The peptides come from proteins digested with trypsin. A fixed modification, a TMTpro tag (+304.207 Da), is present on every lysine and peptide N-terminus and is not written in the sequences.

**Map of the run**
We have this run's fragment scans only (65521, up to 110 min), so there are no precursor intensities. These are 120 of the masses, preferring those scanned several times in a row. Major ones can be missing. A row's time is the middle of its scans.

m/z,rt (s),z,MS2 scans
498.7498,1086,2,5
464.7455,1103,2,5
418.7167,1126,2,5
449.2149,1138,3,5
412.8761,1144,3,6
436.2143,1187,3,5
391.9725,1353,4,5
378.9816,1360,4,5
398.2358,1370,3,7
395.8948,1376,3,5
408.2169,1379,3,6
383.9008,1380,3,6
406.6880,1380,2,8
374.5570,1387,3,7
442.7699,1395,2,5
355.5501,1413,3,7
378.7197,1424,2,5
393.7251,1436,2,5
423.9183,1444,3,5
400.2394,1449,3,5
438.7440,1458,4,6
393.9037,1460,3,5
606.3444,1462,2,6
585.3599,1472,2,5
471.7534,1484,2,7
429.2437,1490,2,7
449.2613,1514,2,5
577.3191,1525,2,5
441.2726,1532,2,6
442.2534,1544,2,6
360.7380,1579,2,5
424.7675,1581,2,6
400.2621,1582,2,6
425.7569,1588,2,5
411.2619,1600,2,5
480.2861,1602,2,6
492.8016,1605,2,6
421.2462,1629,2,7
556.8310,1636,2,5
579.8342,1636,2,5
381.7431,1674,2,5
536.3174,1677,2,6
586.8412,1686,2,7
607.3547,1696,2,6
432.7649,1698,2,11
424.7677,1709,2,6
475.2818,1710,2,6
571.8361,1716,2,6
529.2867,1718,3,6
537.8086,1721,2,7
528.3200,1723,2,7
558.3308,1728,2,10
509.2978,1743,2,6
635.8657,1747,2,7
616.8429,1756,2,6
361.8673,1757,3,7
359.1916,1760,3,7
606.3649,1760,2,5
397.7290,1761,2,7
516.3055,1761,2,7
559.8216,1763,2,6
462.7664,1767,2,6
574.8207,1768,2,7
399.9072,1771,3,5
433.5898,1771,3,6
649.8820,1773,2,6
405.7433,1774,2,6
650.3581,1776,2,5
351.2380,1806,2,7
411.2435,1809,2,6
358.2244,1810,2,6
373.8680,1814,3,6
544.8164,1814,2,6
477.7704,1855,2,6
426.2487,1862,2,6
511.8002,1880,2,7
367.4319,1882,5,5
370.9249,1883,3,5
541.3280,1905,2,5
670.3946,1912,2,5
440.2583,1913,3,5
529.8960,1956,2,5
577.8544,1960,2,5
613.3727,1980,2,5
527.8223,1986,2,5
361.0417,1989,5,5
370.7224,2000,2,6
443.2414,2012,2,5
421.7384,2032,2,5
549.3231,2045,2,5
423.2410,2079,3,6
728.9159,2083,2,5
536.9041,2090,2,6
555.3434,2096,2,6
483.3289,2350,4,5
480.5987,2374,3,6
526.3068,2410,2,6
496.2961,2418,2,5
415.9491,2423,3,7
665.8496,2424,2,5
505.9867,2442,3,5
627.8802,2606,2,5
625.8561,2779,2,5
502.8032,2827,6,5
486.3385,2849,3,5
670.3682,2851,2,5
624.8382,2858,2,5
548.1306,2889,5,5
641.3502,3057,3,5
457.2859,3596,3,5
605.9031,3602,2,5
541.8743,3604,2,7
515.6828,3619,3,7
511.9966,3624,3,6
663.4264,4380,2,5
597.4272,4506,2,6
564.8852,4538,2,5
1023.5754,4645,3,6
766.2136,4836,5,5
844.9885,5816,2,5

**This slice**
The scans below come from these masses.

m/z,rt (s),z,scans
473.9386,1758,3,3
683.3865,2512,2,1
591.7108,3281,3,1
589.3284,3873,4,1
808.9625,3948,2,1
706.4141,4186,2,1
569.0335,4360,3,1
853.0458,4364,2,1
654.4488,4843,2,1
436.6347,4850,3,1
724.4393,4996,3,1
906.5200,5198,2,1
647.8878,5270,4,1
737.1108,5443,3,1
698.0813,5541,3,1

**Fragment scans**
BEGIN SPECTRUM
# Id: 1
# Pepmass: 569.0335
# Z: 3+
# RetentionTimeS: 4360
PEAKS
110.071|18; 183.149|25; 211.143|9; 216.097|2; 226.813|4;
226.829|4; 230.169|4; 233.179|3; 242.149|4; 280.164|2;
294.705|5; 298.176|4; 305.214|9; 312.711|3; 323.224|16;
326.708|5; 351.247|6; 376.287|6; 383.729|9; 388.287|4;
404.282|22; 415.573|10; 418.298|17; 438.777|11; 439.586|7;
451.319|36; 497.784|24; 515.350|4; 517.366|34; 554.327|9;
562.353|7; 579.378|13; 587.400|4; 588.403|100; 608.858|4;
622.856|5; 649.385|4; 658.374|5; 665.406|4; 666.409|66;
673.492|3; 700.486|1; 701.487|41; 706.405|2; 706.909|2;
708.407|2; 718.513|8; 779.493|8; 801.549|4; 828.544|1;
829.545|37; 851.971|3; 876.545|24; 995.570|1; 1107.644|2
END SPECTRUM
Candidates:
1) VIALQPISQK (0.99)
Assigned peaks: 183.15 int(PI-28); 211.14 int(PI); 216.10 int(SQ); 242.15 int(LQ); 280.16 int(PIS-18); 298.18 int(PIS); 305.21 cleaved tag; 376.29 a1; 404.28 b1; 438.78 y5^2+; 451.32 y1; 517.37 b2; 562.35 y2-17; 579.38 y2; 588.40 b3; 649.39 y3-17; 666.41 y3; 673.49 a4; 701.49 b4; 779.49 y4; 801.55 a5; 829.55 b5; 876.55 y5

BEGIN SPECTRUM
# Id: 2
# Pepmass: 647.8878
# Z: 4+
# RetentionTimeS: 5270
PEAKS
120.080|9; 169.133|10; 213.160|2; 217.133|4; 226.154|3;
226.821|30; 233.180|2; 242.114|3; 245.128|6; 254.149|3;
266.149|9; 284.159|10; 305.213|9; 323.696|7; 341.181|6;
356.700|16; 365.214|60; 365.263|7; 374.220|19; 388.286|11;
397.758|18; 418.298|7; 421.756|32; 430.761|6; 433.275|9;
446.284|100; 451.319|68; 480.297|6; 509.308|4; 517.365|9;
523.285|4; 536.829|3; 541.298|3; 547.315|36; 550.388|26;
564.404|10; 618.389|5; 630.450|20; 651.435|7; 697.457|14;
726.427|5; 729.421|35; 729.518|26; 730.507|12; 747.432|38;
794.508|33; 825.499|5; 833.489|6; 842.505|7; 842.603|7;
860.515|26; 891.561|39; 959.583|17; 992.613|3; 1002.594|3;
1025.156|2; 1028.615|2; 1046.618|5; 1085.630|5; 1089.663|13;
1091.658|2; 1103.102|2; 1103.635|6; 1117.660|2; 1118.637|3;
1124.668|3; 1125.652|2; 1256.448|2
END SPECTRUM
Candidates:
1) GANVTLVSGPVSLPTPPFVK (0.99)
Assigned peaks: 120.08 F immonium; 213.16 int(LV); 217.13 int(PF-28); 242.11 int(SGP); 245.13 int(PF); 254.15 int(GPV); 266.15 int(PVS-18); 284.16 int(PVS); 305.21 cleaved tag; 341.18 int(VSGP); 397.76 y4^2+; 433.28 b2; 446.28 y5^2+; 451.32 y1; 547.32 b3; 550.39 y2; 697.46 y3; 729.42 b5-18; 747.43 b5; 794.51 y4; 842.51 b6-18; 860.52 b6; 891.56 y5; 959.58 b7; 992.61 y6; 1046.62 b8; 1085.63 b9-18; 1089.66 y7; 1103.64 b9

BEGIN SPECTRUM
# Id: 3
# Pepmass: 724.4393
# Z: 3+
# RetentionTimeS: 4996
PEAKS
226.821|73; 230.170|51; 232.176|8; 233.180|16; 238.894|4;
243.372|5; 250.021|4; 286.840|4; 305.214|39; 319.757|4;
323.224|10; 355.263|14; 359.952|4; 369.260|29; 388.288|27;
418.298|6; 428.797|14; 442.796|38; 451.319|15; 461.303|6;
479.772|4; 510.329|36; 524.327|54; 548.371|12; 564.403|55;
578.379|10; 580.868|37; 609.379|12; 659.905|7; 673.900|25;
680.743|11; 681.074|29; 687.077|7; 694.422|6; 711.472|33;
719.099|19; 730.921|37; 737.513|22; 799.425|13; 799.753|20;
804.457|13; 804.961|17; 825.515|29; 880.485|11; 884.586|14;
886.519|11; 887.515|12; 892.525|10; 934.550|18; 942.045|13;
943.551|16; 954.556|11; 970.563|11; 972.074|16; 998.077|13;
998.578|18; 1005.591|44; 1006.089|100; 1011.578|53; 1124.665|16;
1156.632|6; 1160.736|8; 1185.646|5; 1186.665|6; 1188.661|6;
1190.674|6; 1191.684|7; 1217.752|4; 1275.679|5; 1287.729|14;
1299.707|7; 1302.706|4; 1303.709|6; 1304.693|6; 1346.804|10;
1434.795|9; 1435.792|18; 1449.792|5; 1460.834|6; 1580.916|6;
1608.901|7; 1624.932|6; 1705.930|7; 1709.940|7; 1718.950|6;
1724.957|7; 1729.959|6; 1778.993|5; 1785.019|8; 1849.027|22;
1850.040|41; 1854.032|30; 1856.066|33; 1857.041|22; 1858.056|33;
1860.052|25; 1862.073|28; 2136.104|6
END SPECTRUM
Candidates:
1) KFYLGENFKL (0.99)
Assigned peaks: 305.21 cleaved tag; 369.26 b1^2+; 442.80 b2^2+; 524.33 b3^2+; 564.40 y2; 580.87 b4^2+; 609.38 b5^2+; 673.90 b6^2+; 694.42 int(NFK); 711.47 y3; 730.92 b7^2+; 737.51 b1; 804.46 b8^2+; 804.96 b8^2+ isotope; 825.52 y4; 884.59 b2; 954.56 y5; 1011.58 y6; 1124.67 y7; 1160.74 b4; 1217.75 b5; 1287.73 y8; 1346.80 b6; 1434.80 y9; 1460.83 b7

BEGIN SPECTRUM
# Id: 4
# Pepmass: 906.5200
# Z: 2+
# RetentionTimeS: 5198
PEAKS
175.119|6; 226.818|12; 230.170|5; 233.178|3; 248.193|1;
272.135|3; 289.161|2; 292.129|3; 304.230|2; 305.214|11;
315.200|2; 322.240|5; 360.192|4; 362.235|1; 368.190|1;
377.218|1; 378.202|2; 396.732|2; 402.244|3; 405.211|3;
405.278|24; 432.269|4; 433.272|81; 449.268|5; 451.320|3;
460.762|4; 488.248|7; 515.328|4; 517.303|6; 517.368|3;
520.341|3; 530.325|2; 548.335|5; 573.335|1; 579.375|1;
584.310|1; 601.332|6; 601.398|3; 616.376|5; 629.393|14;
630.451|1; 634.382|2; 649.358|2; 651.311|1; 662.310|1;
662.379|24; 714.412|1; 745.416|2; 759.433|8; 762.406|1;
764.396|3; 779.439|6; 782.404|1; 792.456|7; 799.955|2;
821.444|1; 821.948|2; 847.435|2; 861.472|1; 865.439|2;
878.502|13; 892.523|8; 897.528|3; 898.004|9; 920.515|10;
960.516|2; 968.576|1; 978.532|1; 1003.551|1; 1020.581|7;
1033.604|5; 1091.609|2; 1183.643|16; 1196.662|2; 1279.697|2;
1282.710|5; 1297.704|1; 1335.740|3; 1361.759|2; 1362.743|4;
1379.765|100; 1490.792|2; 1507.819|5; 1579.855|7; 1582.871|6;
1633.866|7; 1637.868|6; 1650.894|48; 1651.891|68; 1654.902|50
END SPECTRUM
Candidates:
1) QPVYQLYTLLNR (0.99)
Assigned peaks: 175.12 y1; 272.14 y2-17; 289.16 y2; 292.13 int(YQ); 305.21 cleaved tag; 360.19 int(PVY); 378.20 int(LYT); 402.24 y3; 405.21 int(YQL); 405.28 a1; 433.27 b1; 488.25 int(PVYQ); 515.33 y4; 530.33 b2; 601.33 int(PVYQL); 601.40 a3; 616.38 y5; 629.39 b3; 762.41 y6-17; 764.40 int(PVYQLY); 779.44 y6; 792.46 b4; 892.52 y7; 898.00 prec-17^2+; 920.52 b5; 1003.55 y8-17; 1020.58 y8; 1033.60 b6; 1183.64 y9; 1196.66 b7; 1279.70 b8-18; 1282.71 y10; 1297.70 b8; 1361.76 y11-18; 1362.74 y11-17; 1379.77 y11

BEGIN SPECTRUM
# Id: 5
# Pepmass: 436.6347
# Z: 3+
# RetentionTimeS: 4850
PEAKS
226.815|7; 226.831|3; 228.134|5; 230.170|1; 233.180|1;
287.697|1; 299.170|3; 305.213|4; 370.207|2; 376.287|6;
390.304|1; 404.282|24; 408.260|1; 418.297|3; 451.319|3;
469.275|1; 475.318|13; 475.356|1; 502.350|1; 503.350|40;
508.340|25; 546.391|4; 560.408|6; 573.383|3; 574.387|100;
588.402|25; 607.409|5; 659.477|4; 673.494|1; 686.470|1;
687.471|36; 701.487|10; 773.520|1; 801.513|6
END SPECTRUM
Candidates:
1) LGLLVGK (0.95)
Assigned peaks: 305.21 cleaved tag; 390.30 a1; 418.30 b1; 451.32 y1; 475.32 b2; 508.34 y2; 560.41 a3; 588.40 b3; 607.41 y3; 673.49 a4; 701.49 b4

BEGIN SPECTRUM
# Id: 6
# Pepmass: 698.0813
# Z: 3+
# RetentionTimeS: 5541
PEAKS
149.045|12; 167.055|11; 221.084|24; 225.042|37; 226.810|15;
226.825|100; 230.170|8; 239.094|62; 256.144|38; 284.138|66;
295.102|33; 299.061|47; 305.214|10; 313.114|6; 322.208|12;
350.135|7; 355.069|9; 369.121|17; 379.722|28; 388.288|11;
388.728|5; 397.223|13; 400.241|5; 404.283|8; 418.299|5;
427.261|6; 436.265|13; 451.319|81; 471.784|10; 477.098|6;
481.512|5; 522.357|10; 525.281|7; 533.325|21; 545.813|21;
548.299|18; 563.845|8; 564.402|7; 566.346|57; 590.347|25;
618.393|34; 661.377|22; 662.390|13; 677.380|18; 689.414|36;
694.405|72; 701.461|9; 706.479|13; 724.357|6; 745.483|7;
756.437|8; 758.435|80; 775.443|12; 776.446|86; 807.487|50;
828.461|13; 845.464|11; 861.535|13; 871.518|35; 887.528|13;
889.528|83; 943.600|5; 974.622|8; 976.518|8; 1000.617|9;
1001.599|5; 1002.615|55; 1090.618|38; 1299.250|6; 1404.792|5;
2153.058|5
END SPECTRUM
Candidates:
1) LDGVSLLPWLQDK (0.99)
Assigned peaks: 256.14 int(PW-28); 284.14 int(PW); 305.21 cleaved tag; 397.22 int(LPW); 418.30 b1; 451.32 y1; 525.28 int(PWLQ); 533.33 b2; 545.81 y6^2+; 566.35 y2; 590.35 b3; 677.38 y3-17; 689.41 b4; 694.41 y3; 758.44 b5-18; 776.45 b5; 807.49 y4; 861.54 a6; 871.52 b6-18; 889.53 b6; 974.62 a7; 1002.62 b7; 1090.62 y6

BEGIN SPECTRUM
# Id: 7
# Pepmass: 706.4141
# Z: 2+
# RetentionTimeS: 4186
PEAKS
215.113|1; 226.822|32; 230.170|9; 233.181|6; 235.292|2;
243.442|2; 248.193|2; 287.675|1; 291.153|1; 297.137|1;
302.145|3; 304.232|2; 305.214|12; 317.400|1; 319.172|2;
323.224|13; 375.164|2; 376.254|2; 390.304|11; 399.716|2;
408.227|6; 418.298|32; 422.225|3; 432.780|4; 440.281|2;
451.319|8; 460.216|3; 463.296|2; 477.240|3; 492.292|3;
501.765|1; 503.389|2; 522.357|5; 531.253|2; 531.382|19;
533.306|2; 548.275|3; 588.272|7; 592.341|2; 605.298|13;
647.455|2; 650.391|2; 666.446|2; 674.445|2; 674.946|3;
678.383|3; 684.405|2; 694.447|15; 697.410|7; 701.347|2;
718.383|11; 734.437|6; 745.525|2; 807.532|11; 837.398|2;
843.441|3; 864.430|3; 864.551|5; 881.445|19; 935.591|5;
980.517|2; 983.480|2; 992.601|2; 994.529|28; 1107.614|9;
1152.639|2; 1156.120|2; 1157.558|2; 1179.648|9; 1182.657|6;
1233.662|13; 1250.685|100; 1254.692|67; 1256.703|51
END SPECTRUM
Candidates:
1) LIYLGAGTSGR (0.99)
Assigned peaks: 215.11 y2-17; 302.15 y3-17; 305.21 cleaved tag; 319.17 y3; 390.30 a1; 418.30 b1; 460.22 y5-17; 477.24 y5; 503.39 a2; 531.25 y6-17; 531.38 b2; 548.28 y6; 588.27 y7-17; 605.30 y7; 666.45 a3; 694.45 b3; 697.41 prec-18^2+; 718.38 y8; 807.53 b4; 864.55 b5; 881.45 y9; 935.59 b6; 992.60 b7; 994.53 y10

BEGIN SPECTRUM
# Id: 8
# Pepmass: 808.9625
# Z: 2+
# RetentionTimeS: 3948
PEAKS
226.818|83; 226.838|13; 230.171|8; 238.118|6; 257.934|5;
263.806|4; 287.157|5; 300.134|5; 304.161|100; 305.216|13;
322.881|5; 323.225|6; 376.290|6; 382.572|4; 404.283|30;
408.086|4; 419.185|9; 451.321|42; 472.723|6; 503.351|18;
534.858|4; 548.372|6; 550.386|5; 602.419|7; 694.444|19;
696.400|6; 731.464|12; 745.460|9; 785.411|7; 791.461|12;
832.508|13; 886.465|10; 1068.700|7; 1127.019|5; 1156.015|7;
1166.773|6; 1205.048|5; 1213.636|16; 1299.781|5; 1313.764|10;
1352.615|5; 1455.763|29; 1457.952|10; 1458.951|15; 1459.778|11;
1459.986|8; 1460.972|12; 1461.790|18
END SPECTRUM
Candidates:
1) VVVETPVGLN[Deamidated]ER (0.99)
Assigned peaks: 304.16 y2; 305.22 cleaved tag; 376.29 a1; 404.28 b1; 419.19 y3; 503.35 b2; 602.42 b3; 731.46 b4; 785.41 y7; 832.51 b5; 886.47 y8; 1213.64 y11; 1313.76 b10

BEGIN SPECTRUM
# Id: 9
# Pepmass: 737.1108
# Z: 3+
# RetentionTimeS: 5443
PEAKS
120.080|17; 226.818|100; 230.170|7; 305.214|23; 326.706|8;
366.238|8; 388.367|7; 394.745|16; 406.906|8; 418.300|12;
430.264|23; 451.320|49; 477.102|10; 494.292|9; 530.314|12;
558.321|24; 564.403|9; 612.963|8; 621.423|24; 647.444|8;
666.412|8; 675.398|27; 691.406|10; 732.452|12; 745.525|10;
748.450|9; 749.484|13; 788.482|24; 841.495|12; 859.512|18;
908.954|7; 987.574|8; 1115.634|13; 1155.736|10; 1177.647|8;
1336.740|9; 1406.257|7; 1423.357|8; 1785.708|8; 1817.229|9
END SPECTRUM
Candidates:
1) LEGALAQAGVFVQGLK (0.99)
Assigned peaks: 120.08 F immonium; 305.21 cleaved tag; 418.30 b1; 451.32 y1; 564.40 y2; 621.42 y3; 675.40 b4; 732.45 y4-17; 749.48 y4; 788.48 b5; 859.51 b6; 987.57 b7; 1115.63 b9

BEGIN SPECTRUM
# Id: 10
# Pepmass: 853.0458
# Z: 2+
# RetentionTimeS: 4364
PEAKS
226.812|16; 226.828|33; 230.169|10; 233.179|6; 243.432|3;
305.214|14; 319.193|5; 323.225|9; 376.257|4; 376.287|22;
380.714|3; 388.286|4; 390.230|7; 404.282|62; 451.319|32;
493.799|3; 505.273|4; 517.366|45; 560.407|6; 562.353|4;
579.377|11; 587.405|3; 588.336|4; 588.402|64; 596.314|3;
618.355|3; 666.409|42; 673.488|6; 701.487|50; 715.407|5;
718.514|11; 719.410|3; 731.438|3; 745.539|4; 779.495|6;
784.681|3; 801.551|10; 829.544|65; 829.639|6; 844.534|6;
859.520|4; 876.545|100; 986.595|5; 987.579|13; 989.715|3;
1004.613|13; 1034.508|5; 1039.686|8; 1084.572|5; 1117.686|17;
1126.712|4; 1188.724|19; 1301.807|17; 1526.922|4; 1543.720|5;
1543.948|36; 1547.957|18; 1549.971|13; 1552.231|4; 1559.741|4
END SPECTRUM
The same neutral mass as scan 1, in a different charge state and at about the same time. Recurring here: that scan's b3, b4, b5, y1, y2, y3, y4 and y5.
Candidates:
1) VIALQPISQK (0.99)
Assigned peaks: 305.21 cleaved tag; 376.29 a1; 404.28 b1; 451.32 y1; 493.80 y6-18^2+; 517.37 b2; 560.41 a3; 562.35 y2-17; 579.38 y2; 588.40 b3; 666.41 y3; 673.49 a4; 701.49 b4; 779.50 y4; 801.55 a5; 829.54 b5; 844.53 prec-17^2+; 859.52 y5-17; 876.55 y5; 986.60 y6-18; 987.58 y6-17; 1004.61 y6; 1039.69 b7; 1117.69 y7; 1126.71 b8; 1188.72 y8; 1301.81 y9

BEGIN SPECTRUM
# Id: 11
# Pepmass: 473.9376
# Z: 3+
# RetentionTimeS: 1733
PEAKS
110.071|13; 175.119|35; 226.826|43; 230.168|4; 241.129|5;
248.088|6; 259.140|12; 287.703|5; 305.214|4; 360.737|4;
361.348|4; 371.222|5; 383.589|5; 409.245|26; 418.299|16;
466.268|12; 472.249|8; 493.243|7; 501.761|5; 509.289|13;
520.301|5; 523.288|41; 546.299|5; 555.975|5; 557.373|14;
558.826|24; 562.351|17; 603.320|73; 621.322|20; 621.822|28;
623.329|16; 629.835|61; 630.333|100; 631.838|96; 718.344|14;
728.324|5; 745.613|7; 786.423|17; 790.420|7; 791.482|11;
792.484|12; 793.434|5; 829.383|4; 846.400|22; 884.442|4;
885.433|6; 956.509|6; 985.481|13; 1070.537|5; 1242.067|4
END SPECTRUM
Candidates:
1) IRQN[Deamidated]GGNVTR (0.99)
Assigned peaks: 175.12 y1; 259.14 y2-17; 287.70 b2^2+; 305.21 cleaved tag; 409.25 b4^2+; 418.30 b1; 466.27 b6^2+; 472.25 y4-17; 493.24 y9-17^2+; 501.76 y9^2+; 523.29 b7^2+; 546.30 y5; 557.37 b2-17; 603.32 y6; 718.34 y7; 829.38 y8-17; 846.40 y8; 985.48 y9-17

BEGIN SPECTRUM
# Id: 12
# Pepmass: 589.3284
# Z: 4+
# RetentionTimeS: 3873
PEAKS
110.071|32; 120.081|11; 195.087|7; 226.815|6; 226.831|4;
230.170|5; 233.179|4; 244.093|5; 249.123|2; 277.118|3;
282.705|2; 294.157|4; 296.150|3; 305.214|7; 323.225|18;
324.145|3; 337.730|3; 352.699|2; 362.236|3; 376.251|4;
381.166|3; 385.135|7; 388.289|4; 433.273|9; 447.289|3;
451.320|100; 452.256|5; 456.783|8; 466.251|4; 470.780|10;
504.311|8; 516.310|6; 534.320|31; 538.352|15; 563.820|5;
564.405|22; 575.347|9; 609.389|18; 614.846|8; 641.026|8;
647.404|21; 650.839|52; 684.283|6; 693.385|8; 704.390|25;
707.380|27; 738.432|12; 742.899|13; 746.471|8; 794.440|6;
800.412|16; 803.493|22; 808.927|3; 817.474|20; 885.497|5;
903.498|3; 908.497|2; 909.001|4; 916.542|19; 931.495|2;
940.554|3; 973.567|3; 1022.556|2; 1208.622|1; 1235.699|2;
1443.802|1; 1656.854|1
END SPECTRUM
Candidates:
1) AAGAELVGMEDLAEQIK with an M+1 precursor (0.99)
Assigned peaks: 282.71 y2^2+; 305.21 cleaved tag; 376.25 b1; 447.29 b2; 451.32 y1; 504.31 b3; 564.41 y2; 575.35 b4; 704.39 b5; 803.49 y4-18; 817.47 b6; 916.54 b7; 973.57 b8

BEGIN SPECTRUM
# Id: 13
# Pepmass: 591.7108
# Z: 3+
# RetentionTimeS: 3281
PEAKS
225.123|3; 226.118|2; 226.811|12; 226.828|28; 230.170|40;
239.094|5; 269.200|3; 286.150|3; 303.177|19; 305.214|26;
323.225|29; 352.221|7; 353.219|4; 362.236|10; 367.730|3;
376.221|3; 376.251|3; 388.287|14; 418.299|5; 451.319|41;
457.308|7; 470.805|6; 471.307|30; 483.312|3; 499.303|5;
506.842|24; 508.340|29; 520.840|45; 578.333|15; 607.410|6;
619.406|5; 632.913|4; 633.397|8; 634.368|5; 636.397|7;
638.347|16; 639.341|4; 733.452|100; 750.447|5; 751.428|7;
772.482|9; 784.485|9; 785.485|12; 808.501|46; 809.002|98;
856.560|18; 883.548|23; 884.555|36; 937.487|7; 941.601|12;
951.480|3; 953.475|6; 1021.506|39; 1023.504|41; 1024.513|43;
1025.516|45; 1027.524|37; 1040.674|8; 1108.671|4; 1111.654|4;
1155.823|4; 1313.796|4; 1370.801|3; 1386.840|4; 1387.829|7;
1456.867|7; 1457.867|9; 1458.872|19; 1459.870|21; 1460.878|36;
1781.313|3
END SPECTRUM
Candidates:
1) GFKVPQGK (0.99)
Assigned peaks: 305.21 cleaved tag; 362.24 b1; 451.32 y1; 471.31 b3^2+; 508.34 y2; 520.84 b4^2+; 632.91 y6^2+; 633.40 b6^2+; 636.40 y3; 733.45 y4; 941.60 b3; 1040.67 b4

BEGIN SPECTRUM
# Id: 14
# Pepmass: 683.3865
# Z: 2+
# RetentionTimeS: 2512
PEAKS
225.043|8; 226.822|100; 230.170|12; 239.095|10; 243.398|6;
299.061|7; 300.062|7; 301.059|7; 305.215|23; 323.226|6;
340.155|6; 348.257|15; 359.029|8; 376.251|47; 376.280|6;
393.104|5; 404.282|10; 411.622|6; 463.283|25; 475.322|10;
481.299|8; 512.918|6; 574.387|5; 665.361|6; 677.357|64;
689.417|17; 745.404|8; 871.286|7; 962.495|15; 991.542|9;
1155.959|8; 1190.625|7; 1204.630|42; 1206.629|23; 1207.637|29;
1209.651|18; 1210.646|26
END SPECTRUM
Candidates:
1) VAVDGSGTVTR (0.80)
Assigned peaks: 305.22 cleaved tag; 404.28 b1; 475.32 b2; 574.39 b3; 677.36 y7; 689.42 b4; 962.50 y10; 991.54 b8

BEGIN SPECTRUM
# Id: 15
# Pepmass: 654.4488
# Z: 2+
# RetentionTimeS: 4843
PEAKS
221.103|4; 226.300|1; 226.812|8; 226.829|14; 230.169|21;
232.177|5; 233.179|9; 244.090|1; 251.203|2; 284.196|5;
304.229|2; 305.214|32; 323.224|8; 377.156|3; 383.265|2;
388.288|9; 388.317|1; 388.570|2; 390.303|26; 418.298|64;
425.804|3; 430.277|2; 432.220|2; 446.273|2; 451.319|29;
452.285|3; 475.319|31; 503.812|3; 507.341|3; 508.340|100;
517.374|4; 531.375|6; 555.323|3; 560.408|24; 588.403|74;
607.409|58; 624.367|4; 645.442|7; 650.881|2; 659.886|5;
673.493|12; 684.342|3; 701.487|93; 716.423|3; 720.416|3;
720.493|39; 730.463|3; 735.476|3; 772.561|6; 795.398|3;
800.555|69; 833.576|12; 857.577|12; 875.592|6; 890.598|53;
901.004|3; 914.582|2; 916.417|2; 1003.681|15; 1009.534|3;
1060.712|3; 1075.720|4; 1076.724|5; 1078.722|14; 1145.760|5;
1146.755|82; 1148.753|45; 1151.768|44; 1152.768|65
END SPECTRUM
The same neutral mass as scan 5, in a different charge state and at about the same time. The peaks in common include that scan's b1, b2, b3, b4, y1, y2 and y3.
Candidates:
1) LGLLVGK (0.95)
Assigned peaks: 284.20 int(GLL); 305.21 cleaved tag; 383.27 int(GLLV); 390.30 a1; 418.30 b1; 451.32 y1; 475.32 b2; 508.34 y2; 560.41 a3; 588.40 b3; 607.41 y3; 645.44 prec-18^2+; 673.49 a4; 701.49 b4; 720.49 y4; 772.56 a5; 800.56 b5; 833.58 y5; 857.58 b6; 890.60 y6

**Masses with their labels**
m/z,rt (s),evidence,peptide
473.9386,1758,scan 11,IRQN[Deamidated]GGNVTR
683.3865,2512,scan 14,VAVDGSGTVTR (uncertain)
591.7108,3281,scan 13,GFKVPQGK
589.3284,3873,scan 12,AAGAELVGMEDLAEQIK with an M+1 precursor
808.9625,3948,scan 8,VVVETPVGLN[Deamidated]ER
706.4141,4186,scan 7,LIYLGAGTSGR
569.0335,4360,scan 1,VIALQPISQK
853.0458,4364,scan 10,VIALQPISQK
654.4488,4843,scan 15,LGLLVGK
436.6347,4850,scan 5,LGLLVGK
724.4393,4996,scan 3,KFYLGENFKL
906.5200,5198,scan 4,QPVYQLYTLLNR
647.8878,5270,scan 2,GANVTLVSGPVSLPTPPFVK
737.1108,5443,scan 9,LEGALAQAGVFVQGLK
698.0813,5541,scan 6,LDGVSLLPWLQDK